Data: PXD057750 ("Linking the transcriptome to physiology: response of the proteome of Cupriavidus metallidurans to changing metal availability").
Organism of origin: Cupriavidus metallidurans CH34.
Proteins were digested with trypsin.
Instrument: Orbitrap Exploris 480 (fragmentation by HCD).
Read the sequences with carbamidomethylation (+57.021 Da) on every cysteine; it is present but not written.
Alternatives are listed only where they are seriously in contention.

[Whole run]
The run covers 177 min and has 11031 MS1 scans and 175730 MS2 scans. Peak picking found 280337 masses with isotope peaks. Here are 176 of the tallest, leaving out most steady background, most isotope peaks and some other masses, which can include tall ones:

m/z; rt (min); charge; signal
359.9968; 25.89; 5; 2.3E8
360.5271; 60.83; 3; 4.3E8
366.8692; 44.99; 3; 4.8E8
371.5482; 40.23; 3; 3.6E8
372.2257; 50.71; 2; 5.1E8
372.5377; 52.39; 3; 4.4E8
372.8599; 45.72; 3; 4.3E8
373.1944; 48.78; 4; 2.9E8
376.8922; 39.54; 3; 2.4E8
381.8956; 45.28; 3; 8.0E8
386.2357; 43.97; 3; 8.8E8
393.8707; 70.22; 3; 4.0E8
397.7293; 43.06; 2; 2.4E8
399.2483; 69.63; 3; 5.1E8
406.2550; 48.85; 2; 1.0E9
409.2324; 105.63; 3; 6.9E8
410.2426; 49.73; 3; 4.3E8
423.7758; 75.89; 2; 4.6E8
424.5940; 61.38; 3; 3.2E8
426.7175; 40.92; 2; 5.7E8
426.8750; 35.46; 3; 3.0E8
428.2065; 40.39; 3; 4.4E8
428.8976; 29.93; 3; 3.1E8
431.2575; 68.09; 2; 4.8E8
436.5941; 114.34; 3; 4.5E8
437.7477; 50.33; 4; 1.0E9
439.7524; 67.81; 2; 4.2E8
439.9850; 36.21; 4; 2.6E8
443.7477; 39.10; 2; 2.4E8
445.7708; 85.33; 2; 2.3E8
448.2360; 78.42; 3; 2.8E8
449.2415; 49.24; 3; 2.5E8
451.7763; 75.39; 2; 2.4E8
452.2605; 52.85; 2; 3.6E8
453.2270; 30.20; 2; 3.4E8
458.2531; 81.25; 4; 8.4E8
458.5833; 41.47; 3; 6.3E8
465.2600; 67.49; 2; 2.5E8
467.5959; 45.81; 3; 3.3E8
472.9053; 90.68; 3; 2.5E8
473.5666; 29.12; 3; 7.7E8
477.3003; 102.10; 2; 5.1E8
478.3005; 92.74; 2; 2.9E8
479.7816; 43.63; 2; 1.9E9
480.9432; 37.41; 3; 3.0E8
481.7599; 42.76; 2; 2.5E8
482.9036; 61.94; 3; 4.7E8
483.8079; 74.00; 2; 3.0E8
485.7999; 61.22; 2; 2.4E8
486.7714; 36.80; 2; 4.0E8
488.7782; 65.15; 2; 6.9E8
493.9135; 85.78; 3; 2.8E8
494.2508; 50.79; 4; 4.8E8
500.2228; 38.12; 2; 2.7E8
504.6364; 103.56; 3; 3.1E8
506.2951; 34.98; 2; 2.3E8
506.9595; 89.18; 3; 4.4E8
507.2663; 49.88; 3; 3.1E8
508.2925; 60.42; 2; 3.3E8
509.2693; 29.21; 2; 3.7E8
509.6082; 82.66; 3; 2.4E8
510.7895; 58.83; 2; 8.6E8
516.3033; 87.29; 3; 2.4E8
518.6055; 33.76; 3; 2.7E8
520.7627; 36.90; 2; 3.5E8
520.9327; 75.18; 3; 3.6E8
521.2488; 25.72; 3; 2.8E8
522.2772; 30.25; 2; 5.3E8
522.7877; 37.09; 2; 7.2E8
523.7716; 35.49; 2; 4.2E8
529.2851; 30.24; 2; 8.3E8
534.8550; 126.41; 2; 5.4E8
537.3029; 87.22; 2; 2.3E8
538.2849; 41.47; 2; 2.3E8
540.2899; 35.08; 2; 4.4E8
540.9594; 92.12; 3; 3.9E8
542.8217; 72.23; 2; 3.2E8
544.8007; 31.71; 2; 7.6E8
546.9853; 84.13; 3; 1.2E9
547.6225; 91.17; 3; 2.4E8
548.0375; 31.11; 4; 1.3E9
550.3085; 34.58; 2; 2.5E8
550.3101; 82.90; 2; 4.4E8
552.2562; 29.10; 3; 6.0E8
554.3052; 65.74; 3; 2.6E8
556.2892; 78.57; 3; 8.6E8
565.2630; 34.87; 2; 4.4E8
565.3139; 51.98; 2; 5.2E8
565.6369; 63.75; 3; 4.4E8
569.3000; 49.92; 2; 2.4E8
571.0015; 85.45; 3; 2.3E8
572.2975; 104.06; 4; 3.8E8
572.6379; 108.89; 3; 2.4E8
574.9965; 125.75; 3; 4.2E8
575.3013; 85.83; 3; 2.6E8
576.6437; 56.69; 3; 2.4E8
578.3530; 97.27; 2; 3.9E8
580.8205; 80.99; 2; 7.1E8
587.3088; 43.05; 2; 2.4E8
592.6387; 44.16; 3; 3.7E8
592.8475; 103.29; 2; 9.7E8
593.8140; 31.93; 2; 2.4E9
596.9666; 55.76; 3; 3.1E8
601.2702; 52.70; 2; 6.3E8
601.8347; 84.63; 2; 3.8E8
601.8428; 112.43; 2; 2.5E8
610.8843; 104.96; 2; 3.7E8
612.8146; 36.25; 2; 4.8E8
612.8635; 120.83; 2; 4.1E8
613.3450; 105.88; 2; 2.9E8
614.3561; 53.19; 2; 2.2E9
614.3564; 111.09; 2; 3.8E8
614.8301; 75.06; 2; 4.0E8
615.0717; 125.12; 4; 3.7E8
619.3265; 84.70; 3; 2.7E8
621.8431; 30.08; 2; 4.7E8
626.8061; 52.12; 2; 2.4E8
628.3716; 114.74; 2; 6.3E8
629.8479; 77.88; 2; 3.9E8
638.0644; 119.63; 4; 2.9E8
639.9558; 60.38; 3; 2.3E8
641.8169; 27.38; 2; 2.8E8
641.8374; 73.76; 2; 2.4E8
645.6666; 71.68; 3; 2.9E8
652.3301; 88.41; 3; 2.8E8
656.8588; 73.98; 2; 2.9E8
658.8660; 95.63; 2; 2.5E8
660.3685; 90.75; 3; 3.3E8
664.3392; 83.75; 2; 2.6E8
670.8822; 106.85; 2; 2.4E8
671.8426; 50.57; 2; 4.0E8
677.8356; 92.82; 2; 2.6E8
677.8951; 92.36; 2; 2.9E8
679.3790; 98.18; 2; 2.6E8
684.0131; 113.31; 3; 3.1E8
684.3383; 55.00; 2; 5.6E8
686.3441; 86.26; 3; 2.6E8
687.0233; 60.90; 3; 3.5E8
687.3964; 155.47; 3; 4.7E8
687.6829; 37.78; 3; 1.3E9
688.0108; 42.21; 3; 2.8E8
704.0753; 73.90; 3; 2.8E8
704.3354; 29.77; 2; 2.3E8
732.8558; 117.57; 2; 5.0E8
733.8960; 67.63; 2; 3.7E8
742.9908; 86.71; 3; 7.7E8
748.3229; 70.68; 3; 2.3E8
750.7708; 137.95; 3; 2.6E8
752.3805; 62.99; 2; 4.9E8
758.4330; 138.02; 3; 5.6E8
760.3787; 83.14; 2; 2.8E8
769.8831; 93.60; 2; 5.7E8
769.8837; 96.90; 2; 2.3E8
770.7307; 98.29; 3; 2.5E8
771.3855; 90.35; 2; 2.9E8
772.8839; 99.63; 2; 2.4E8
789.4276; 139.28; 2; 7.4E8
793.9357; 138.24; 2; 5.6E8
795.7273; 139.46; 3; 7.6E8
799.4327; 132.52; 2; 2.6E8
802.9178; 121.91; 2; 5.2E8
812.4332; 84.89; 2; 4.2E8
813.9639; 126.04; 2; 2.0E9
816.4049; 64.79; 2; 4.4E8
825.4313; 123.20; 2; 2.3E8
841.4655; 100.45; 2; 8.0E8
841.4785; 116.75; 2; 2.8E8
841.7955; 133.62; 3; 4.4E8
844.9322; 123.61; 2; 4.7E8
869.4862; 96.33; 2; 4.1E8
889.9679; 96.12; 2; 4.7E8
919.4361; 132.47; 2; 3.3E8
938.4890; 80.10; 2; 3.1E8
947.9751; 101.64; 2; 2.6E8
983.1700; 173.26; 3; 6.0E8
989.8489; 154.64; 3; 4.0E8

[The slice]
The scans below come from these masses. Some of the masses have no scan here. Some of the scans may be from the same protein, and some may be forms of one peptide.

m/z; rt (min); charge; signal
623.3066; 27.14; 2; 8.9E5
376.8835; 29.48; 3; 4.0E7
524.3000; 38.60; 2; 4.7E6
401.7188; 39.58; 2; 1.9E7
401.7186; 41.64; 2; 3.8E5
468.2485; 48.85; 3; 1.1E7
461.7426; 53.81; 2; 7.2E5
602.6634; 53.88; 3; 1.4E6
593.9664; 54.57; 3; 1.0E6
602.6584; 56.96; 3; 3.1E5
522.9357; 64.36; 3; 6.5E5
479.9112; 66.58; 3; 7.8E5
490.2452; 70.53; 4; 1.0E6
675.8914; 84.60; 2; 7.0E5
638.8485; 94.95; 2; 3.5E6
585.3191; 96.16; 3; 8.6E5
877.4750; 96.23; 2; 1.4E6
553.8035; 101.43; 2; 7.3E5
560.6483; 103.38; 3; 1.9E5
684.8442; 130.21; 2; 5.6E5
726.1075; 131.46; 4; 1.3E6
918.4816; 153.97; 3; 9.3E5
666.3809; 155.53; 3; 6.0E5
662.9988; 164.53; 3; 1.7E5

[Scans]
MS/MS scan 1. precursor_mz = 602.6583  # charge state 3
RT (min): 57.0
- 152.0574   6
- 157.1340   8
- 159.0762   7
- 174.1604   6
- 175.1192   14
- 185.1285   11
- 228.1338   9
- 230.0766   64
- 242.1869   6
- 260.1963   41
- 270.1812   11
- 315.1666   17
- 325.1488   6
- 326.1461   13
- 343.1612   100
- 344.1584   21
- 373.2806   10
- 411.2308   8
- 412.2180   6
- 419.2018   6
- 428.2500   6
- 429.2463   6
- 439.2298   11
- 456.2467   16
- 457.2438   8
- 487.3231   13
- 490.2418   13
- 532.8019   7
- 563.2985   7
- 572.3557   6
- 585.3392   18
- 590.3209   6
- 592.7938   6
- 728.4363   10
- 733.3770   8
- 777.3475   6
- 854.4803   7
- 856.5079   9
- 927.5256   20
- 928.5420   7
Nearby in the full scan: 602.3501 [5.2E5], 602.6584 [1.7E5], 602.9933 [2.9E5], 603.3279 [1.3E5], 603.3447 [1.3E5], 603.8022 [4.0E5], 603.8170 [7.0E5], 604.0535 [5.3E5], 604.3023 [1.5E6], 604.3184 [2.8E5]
Best hit: GVIAASAGN(deam)HAQGVALAAAR - 85% or something unlisted - 15%
From: L-threonine dehydratase (ilvA, Q1LRI6)
Assigned peaks:
y1 175.1192
a3 242.1869
b3 270.1812
y11^2 532.8019
y6 572.3557
y12^2 590.3209
y8 728.4363
y16^2 733.3770
y9 856.5079
y10 927.5256

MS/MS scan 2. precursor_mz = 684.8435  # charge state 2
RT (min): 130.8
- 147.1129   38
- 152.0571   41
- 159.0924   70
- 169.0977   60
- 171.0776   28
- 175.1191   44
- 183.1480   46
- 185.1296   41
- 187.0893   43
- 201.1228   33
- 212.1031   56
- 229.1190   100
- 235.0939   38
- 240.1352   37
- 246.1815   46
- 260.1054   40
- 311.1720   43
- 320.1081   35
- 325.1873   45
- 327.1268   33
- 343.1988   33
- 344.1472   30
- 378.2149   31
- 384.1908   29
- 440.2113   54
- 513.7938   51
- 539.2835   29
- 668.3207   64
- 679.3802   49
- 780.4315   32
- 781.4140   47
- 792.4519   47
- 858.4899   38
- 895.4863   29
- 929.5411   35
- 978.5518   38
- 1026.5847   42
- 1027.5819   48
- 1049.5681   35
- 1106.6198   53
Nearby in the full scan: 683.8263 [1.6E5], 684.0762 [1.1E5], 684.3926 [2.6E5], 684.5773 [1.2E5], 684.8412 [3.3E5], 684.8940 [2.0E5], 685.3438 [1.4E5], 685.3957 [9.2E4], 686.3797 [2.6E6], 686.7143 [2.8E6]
Best hit: MMGAWLIEVYR - 99%
From: Toluene tolerance family protein (ttg2, Q1LFP2)
Assigned peaks:
immonium W 159.0924
y1 175.1191
a2 235.0939
MGA internal 260.1054
b3 320.1081
y5 679.3802
y6 792.4519
y7 978.5518
y8 1049.5681
y9 1106.6198

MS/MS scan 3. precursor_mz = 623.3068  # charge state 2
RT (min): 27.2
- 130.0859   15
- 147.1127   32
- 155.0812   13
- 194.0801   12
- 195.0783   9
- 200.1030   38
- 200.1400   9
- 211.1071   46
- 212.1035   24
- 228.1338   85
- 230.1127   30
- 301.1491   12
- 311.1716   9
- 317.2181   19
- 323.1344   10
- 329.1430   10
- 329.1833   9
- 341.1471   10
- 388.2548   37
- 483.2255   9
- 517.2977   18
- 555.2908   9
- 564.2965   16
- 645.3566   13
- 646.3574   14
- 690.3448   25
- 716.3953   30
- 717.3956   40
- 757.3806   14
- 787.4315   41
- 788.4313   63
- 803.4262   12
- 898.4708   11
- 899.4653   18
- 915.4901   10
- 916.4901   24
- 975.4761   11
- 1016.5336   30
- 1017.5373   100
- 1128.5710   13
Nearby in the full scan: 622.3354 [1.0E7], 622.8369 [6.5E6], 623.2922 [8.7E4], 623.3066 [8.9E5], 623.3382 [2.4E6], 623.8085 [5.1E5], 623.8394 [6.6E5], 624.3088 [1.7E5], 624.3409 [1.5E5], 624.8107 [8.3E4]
Best hit: none found
Part of the spectrum fits: VQTQAAQEAGIK/2 at m/z 622.34, with y1 147.1127, b2 228.1338, y3 317.2181, b3 329.1833, y4 388.2548, y5 517.2977, y6 645.3566, y7 716.3953, y8 787.4315, y9 915.4901, y10 1016.5336

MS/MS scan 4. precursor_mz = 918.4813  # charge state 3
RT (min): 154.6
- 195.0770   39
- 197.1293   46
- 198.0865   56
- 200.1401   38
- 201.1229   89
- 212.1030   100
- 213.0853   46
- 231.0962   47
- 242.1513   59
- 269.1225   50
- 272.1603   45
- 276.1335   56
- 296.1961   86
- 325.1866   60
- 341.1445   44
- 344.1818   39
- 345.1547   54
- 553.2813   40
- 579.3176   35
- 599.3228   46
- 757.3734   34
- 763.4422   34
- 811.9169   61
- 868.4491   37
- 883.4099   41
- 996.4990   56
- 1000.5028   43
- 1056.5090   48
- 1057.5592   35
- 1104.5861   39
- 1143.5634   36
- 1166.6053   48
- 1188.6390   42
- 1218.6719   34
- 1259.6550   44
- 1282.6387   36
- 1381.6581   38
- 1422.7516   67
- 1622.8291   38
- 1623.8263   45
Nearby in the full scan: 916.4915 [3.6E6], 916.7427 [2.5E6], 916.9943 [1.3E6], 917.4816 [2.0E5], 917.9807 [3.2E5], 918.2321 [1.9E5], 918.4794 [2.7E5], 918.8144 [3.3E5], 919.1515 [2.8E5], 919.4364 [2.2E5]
Best hit: LAFIHPFDDPEVIAGQGTIAMEILR - 60% or something unlisted - 40%
From: L-threonine dehydratase (ilvA, Q1LRI6), if the peptide is right
Assigned peaks:
b15^2 811.9169
b9 1056.5090
y11 1188.6390
y12 1259.6550
b12 1381.6581
b15 1622.8291
b15 M+1 1623.8263

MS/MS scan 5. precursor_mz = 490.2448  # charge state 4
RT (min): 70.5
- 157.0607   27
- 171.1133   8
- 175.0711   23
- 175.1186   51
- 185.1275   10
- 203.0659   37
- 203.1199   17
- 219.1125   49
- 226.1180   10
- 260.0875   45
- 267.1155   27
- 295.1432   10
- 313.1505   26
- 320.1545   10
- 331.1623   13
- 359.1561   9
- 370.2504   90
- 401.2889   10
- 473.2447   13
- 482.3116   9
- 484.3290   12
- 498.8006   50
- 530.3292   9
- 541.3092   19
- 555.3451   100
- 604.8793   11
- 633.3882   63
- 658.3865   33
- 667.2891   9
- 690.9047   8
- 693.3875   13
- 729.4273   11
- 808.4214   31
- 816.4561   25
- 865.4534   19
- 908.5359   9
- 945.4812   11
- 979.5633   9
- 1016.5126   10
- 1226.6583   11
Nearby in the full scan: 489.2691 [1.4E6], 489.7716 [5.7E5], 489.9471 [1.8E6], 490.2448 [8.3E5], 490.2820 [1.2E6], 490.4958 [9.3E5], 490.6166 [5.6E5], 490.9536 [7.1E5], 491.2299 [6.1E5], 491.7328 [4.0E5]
Best hit: YMVGGHSPLAHDELLYR - 90%
From: L-threonine dehydratase (ilvA, Q1LRI6)
Assigned peaks:
y1 175.1186
a2 267.1155
y7^2 473.2447
y5 693.3875
y6 808.4214
y7 945.4812
y8 1016.5126
y10 1226.6583

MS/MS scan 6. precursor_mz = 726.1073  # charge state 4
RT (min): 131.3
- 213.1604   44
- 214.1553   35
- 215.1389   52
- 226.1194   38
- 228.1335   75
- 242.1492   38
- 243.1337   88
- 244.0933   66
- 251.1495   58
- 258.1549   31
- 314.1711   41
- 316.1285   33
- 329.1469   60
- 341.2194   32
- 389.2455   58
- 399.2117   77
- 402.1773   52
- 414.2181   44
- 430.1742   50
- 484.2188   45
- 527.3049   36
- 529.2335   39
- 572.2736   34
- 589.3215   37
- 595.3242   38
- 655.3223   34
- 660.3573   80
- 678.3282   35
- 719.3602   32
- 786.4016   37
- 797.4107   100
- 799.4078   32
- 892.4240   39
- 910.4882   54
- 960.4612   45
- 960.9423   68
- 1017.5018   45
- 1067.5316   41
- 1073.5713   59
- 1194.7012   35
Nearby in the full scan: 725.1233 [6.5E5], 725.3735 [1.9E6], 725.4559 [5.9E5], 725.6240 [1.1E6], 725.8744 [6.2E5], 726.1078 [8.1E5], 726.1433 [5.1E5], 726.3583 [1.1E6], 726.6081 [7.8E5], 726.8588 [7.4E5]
Best hit: GGEWVQIVLHGESYSDAYLHAAELEK - 90%
From: L-threonine dehydratase (ilvA, Q1LRI6)
Assigned peaks:
b3 244.0933
AEL internal 314.1711
VQI internal 341.2194
y3 389.2455
y7^2 399.2117
a4 402.1773
WVQ internal 414.2181
b4 430.1742
b5 529.2335
y5 589.3215
y6 660.3573
y18^3 678.3282
y7 797.4107
y8 910.4882
y17^2 960.4612
y9 1073.5713

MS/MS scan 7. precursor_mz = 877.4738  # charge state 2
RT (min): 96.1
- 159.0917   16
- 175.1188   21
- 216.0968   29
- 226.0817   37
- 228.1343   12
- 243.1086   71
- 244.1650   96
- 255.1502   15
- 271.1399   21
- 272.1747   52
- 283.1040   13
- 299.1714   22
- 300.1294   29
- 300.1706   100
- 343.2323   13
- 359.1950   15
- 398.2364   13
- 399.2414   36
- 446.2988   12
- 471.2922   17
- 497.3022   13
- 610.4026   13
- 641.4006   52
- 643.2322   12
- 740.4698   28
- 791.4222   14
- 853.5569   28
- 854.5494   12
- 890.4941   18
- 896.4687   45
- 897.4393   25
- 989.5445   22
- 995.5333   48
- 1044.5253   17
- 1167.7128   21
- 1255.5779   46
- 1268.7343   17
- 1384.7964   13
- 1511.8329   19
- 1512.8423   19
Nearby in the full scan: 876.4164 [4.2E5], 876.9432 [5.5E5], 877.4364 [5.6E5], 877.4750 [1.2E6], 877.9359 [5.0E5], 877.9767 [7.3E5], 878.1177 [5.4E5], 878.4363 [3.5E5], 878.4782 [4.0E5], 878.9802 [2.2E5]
Best hit: NQGADTSNILVGIQVPK - 99%
From: L-threonine dehydratase (ilvA, Q1LRI6)
Assigned peaks:
b2-17 226.0817
b2 243.1086
y2 244.1650
b3-17 283.1040
GIQ internal 299.1714
b3 300.1294
y3 343.2323
VGIQ internal 398.2364
y4 471.2922
y6 641.4006
y7 740.4698
y8 853.5569
y11 1167.7128
y12 1268.7343
y15 1511.8329
y15 M+1 1512.8423

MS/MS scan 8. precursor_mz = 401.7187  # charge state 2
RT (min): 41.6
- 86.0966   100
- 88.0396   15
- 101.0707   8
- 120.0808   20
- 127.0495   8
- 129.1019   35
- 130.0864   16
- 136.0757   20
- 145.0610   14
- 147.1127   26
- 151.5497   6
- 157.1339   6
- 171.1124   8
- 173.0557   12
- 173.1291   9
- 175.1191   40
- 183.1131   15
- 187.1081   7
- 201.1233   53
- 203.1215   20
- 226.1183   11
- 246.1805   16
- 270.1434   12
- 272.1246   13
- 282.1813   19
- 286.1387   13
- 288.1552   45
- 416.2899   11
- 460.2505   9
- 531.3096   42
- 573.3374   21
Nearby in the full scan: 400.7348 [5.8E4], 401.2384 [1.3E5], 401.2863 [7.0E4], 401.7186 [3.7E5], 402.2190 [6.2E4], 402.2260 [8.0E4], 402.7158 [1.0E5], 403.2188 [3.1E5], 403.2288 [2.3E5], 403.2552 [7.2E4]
Best hit: DGVDGLVK - 98%
From: Toluene tolerance family protein (ttg2, Q1LFP2)
Assigned peaks:
immonium L/I 86.0966
a1 88.0396
y1-18 129.1019
y1-17 130.0864
a2 145.0610
y1 147.1127
GL internal 171.1124
b2 173.0557
y2 246.1805
b3 272.1246
DGL internal 286.1387
y4 416.2899
y5 531.3096

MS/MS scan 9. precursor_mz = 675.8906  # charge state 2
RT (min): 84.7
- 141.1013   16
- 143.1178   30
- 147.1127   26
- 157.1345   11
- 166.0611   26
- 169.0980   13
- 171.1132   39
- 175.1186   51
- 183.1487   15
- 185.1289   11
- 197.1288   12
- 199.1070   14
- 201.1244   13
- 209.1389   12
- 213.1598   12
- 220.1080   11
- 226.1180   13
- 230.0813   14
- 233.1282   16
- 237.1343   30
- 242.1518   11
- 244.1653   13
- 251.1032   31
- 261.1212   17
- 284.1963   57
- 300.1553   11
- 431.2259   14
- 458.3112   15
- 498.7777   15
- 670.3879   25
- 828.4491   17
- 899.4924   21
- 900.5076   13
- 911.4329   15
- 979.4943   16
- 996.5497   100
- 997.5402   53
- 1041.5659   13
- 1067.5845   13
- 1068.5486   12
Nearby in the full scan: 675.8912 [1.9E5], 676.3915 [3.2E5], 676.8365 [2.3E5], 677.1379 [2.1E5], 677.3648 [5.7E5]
Best hit: not identified

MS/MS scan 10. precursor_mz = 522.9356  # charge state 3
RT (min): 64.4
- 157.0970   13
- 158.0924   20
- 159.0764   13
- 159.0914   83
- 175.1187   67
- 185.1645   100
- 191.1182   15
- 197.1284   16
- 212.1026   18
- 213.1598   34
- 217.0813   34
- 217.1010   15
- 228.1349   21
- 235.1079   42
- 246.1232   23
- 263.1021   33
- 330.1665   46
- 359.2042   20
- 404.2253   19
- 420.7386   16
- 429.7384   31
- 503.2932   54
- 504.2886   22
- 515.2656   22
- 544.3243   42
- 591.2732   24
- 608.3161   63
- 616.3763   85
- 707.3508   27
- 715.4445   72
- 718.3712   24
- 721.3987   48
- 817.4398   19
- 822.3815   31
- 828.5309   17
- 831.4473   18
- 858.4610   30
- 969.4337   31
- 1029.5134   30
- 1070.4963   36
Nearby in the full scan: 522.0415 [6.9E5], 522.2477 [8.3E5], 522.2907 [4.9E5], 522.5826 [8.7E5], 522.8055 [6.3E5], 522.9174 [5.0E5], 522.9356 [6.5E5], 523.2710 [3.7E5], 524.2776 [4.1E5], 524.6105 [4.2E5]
Best hit: VIGVQTFDSDAMKR - 90%
From: L-threonine dehydratase (ilvA, Q1LRI6)
Assigned peaks:
y1-17 158.0924
y1 175.1187
a2 185.1645
b2 213.1598
y10-17^2 591.2732
y6 707.3508
y7 822.3815
y8 969.4337
y9 1070.4963
Apparently also in the isolation window: TDIVIVSAAR/2 at m/z 522.80, with b2 217.0813, b3 330.1665, y4 404.2253, y5 503.2932, y6 616.3763, y7 715.4445, y8 828.5309

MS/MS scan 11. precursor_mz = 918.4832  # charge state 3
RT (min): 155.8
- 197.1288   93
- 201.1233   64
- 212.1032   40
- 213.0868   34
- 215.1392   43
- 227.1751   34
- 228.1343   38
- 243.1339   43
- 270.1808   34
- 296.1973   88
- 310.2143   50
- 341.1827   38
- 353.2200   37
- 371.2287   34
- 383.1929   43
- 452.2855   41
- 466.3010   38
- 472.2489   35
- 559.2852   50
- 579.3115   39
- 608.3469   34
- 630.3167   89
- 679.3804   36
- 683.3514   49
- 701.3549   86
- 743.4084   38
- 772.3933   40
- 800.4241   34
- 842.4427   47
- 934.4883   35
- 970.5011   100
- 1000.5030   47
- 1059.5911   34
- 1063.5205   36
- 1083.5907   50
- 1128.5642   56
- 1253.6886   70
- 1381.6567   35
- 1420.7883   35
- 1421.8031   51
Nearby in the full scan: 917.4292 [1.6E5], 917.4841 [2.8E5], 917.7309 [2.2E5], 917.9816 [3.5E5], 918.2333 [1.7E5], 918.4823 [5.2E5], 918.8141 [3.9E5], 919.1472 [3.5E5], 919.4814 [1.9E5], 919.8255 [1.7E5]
Best hit: LAFIHPFDDPEVIAGQGTIAMEILR - 60% or something unlisted - 40%
From: L-threonine dehydratase (ilvA, Q1LRI6), if the peptide is right
Assigned peaks:
b6 679.3804
b12 1381.6567

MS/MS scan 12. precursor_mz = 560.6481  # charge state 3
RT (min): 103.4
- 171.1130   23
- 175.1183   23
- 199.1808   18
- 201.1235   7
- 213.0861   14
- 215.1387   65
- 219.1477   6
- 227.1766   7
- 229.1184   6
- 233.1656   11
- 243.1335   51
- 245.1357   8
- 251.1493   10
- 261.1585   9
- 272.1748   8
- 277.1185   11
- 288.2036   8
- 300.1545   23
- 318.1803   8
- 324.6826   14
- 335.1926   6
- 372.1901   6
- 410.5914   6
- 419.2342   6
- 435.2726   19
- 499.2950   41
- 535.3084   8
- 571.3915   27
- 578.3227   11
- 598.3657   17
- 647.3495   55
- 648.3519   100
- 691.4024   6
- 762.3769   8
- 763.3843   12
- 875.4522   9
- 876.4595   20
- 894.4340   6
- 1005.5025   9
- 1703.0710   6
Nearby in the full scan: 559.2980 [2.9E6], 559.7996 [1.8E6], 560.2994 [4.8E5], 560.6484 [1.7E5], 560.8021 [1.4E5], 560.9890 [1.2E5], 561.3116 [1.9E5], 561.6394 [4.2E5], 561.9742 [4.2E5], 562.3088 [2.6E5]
Best hit: no reliable match

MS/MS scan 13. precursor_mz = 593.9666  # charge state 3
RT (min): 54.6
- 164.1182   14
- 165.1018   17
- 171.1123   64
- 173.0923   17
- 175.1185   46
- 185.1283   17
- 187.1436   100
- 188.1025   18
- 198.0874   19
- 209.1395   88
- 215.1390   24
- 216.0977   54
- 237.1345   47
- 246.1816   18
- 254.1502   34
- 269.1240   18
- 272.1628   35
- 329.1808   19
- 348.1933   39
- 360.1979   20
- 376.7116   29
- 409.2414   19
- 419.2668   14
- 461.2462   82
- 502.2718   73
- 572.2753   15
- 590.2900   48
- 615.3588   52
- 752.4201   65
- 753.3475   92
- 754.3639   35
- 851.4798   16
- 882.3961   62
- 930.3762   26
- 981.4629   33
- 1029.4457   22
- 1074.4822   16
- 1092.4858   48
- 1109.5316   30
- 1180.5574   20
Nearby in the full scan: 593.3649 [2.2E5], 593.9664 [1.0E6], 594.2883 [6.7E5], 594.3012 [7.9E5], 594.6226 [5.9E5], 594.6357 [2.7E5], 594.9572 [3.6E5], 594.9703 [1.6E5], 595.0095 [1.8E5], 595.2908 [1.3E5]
Best hit: GITINTAQVEYETANR - 75% or something unlisted - 25%
Assigned peaks:
b2 171.1123
TA internal 173.0923
y1 175.1185
IT-28 internal 187.1436
NT-28 internal 188.1025
NT-18 internal 198.0874
IT internal 215.1390
NT internal 216.0977
b3-18 254.1502
b3 272.1628
TIN internal 329.1808
y3 360.1979
y4 461.2462
y5-18 572.2753
y5 590.2900
y6 753.3475
y7 882.3961
y8 981.4629
y9-17 1092.4858
y9 1109.5316
y10 1180.5574

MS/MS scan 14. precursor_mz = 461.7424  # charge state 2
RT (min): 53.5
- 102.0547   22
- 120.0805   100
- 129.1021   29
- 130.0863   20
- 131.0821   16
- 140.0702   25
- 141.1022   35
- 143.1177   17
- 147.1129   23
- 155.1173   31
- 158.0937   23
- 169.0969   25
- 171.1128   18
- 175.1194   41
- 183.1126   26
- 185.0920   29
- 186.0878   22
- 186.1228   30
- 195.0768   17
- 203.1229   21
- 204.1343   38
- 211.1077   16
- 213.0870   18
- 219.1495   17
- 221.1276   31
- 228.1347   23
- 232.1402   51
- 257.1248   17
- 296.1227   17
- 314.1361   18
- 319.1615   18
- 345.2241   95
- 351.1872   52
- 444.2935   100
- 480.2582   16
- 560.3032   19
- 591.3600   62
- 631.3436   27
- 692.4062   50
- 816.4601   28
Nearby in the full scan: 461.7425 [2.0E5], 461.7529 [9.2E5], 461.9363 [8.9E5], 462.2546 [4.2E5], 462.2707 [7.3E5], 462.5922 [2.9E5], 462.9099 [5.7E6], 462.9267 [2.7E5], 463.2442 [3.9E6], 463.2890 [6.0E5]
Best hit: TGNAVWFK - 90%
From: L-threonine dehydratase (ilvA, Q1LRI6)
Assigned peaks:
immonium F 120.0805
y1-18 129.1021
y1-17 130.0863
a2 131.0821
y1 147.1129
y3 480.2582

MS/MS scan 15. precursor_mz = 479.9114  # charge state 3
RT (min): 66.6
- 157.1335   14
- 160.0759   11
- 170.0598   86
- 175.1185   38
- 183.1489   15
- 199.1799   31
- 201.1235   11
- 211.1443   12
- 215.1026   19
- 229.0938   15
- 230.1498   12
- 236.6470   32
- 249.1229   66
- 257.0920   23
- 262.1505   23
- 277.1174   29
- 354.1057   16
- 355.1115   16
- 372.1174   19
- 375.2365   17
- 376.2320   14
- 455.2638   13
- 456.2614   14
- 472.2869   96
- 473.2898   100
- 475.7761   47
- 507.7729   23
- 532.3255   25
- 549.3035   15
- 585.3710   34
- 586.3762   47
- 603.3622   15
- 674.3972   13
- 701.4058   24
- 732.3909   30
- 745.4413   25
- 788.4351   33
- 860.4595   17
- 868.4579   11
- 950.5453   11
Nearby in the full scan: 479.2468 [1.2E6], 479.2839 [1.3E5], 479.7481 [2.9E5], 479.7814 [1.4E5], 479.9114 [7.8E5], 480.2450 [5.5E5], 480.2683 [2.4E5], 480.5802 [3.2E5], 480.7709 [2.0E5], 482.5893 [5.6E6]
Best hit: FEFPERPGALM(ox)K - 45% or something unlisted - 55%
From: L-threonine dehydratase (ilvA, Q1LRI6), if the peptide is right
Assigned peaks:
y2-64 230.1498
a2 249.1229
b2 277.1174
y9-64^2 475.7761
y9^2 507.7729
y7 788.4351
y9-64 950.5453
Apparently also in the isolation window: VDAAAPLFR/2 at m/z 480.27, with y1 175.1185, b2 215.1026, y4 532.3255, y5 603.3622, y6 674.3972, y8 860.4595

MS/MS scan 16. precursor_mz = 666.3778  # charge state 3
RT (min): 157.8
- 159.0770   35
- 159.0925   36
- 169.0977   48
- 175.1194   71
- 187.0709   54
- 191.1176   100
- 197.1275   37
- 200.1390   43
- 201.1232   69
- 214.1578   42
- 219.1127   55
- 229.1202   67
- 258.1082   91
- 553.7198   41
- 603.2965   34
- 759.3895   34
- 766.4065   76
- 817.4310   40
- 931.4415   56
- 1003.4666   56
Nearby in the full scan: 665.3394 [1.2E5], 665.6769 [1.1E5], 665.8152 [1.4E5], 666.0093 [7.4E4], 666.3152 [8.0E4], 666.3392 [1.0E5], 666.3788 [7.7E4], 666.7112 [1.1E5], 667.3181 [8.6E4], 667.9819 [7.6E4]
Best hit: no confident match

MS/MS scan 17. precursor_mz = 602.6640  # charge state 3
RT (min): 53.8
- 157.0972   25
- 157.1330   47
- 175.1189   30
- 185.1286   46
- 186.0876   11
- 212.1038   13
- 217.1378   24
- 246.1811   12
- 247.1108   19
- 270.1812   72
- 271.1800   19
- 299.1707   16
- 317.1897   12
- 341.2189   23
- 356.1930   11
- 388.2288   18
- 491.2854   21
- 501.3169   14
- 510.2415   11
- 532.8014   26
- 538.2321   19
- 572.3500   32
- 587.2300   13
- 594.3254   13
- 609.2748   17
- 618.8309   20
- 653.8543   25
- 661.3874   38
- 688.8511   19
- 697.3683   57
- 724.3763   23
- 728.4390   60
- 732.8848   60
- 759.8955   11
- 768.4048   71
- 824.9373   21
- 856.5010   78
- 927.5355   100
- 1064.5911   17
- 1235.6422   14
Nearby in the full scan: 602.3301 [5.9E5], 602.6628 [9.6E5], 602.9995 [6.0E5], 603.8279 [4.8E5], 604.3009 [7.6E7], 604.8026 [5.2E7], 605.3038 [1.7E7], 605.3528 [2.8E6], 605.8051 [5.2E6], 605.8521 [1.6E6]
Best hit: GVIAASAGNHAQGVALAAAR as its M+1 isotope - 99%
From: L-threonine dehydratase (ilvA, Q1LRI6)
Assigned peaks:
b2 157.0972
IA-28 internal 157.1330
y1 175.1189
IA internal 185.1286
QG internal 186.0876
b3 270.1812
y3 317.1897
b4 341.2189
AQGV internal 356.1930
y4 388.2288
y5 501.3169
y11^2 532.8014
y6 572.3500
y14^2 653.8543
y15-17^2 688.8511
y15^2 697.3683
y8 728.4390
y16^2 732.8848
y17-17^2 759.8955
y17^2 768.4048
y18^2 824.9373
y9 856.5010
y10 927.5355
y11 1064.5911
y13 1235.6422

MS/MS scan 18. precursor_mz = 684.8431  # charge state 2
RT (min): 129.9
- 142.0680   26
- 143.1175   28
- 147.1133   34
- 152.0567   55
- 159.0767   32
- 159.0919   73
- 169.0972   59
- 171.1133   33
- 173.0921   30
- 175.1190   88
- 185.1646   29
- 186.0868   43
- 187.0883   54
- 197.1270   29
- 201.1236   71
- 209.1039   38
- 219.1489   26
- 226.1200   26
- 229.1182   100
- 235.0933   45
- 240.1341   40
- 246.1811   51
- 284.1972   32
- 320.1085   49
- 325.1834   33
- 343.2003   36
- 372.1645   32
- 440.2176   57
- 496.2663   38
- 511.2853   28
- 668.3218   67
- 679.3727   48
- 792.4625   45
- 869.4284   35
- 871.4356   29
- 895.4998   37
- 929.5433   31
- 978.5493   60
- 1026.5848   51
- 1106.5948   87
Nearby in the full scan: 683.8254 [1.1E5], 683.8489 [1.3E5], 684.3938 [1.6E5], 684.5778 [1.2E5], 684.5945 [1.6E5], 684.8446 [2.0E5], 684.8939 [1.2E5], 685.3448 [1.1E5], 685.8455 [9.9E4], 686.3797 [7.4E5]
Same precursor as scan 2. The peaks in common include scan 2's b3, y1, y5, y6, y7 and y9.
Best hit: MMGAWLIEVYR - 99%
From: Toluene tolerance family protein (ttg2, Q1LFP2)
Assigned peaks:
immonium W 159.0919
y1 175.1190
a2 235.0933
b3 320.1085
y5 679.3727
y6 792.4625
y7 978.5493
y9 1106.5948

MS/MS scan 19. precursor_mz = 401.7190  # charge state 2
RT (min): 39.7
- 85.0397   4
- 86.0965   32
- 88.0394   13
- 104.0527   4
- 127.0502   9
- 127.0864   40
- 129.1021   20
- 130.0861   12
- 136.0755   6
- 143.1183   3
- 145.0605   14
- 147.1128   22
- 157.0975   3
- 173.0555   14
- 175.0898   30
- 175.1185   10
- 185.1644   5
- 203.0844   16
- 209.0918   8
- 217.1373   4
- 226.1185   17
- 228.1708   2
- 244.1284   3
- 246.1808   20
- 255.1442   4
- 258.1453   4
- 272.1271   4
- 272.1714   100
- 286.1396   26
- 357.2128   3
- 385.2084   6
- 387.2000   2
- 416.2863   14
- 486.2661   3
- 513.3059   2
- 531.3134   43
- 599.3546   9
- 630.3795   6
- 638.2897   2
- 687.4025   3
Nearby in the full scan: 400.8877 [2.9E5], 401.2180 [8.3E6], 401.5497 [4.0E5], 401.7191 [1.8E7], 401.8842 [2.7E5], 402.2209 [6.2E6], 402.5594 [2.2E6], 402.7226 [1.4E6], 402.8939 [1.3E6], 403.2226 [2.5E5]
Same precursor as scan 8, but 2 min earlier. Recurring here: scan 8's b2, b3, y1, y2, y4 and y5.
Best hit: DGVDGLVK - 99%
From: Toluene tolerance family protein (ttg2, Q1LFP2)
Assigned peaks:
immonium L/I 86.0965
a1 88.0394
y1-18 129.1021
y1-17 130.0861
a2 145.0605
y1 147.1128
b2 173.0555
y2-18 228.1708
a3 244.1284
y2 246.1808
b3 272.1271
DGL internal 286.1396
VDGL internal 385.2084
y4 416.2863
y5-18 513.3059
y5 531.3134
y6 630.3795
y7 687.4025

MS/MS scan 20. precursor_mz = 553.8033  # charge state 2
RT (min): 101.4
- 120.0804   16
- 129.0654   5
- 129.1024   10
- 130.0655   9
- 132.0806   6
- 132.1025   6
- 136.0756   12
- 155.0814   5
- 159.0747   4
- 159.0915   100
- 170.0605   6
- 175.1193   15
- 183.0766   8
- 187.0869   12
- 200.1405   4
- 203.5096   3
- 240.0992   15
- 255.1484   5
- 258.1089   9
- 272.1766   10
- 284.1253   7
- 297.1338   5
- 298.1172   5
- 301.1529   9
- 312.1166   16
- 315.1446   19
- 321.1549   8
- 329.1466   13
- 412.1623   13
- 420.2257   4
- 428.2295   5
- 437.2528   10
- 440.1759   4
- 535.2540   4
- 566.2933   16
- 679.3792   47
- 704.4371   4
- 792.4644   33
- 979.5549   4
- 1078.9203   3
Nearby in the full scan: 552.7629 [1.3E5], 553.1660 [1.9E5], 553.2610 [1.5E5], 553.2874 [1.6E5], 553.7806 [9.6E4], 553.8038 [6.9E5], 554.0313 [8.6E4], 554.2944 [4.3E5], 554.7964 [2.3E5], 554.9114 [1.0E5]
Relative to scan 18, this peptide measures about 262.08 Da lighter. Shared peaks include scan 18's y1, y5 and y6.
Best hit: GAWLIEVYR - 99%
From: Toluene tolerance family protein (ttg2, Q1LFP2)
Assigned peaks:
b2 129.0654
immonium Y 136.0756
immonium W 159.0915
y1 175.1193
b3-18 297.1338
b3 315.1446
y2-17 321.1549
y3-17 420.2257
b4 428.2295
y3 437.2528
y4 566.2933
y5 679.3792
y6 792.4644

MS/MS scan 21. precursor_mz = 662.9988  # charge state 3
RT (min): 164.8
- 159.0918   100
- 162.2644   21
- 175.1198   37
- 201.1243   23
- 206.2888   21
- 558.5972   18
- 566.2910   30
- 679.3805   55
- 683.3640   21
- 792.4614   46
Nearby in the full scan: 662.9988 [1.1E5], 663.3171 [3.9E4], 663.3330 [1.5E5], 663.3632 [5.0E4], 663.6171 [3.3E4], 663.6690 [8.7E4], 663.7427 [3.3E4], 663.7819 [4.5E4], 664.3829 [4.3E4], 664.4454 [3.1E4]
Relative to scan 2, the neutral mass is about 618.30 Da heavier. The peaks in common include that scan's y1, y5 and y6.
Best hit: IYDINMMGAWLIEVYR - 90%
From: Toluene tolerance family protein (ttg2, Q1LFP2)
Assigned peaks:
immonium W 159.0918
y1 175.1198
y4 566.2910
y5 679.3805
y6 792.4614

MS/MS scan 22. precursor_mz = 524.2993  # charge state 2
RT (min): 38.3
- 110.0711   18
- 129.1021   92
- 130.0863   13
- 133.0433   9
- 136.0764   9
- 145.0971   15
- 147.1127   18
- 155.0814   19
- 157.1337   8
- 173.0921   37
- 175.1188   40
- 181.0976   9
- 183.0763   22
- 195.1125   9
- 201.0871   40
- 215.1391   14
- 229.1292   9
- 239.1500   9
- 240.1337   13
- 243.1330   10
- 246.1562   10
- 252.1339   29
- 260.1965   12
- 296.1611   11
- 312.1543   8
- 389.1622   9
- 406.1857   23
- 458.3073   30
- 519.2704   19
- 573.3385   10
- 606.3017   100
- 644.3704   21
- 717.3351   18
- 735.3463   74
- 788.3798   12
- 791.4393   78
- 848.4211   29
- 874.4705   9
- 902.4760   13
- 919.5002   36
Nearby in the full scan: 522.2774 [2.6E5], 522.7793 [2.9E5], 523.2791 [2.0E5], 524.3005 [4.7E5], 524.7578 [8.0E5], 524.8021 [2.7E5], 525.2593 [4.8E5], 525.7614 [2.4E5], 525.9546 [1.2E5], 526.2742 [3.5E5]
Best hit: KQFADIVAR - 99%
From: Toluene tolerance family protein (ttg2, Q1LFP2)
Assigned peaks:
y1 175.1188
y2-17 229.1292
b2-18 239.1500
b2-17 240.1337
y2 246.1562
y4 458.3073
y5 573.3385
y6 644.3704
y7 791.4393
y8-17 902.4760
y8 919.5002

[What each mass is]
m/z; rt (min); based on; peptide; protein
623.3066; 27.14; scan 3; unlabelled; -
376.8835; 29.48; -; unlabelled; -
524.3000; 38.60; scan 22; KQFADIVAR; ttg2
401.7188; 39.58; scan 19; DGVDGLVK; ttg2
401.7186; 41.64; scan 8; DGVDGLVK; ttg2
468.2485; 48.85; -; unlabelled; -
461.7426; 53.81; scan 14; TGNAVWFK; ilvA
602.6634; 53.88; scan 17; GVIAASAGNHAQGVALAAAR as its M+1 isotope; ilvA
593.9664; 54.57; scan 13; GITINTAQVEYETANR (uncertain); -
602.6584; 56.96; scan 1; GVIAASAGN(deam)HAQGVALAAAR; ilvA
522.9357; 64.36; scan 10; VIGVQTFDSDAMKR; ilvA
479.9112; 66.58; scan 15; FEFPERPGALM(ox)K (only a guess); ilvA, if the peptide is right
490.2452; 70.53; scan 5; YMVGGHSPLAHDELLYR; ilvA
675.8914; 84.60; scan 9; unlabelled; -
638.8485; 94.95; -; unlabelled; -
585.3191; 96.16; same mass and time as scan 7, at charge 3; NQGADTSNILVGIQVPK; ilvA
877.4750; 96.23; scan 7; NQGADTSNILVGIQVPK; ilvA
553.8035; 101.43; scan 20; GAWLIEVYR; ttg2
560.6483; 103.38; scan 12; unlabelled; -
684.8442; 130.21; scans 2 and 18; MMGAWLIEVYR; ttg2
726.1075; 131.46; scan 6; GGEWVQIVLHGESYSDAYLHAAELEK; ilvA
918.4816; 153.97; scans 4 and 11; LAFIHPFDDPEVIAGQGTIAMEILR (uncertain); ilvA, if the peptide is right
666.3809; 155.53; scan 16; unlabelled; -
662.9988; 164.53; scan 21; IYDINMMGAWLIEVYR; ttg2

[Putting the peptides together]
- Scans 1, 5, 6, 7, 10, 14 and 17: 6 peptides of L-threonine dehydratase (ilvA, Q1LRI6). These scans cover residues 92-99, 129-148, 173-198, 261-274, 472-488 and 518-534 of its 565 residues. Scans 4, 11 and 15 may belong here too.
- Scans 2, 8, 18, 19, 20, 21 and 22: 5 peptides of Toluene tolerance family protein (ttg2, Q1LFP2). These scans cover residues 168-200 of its 209 residues.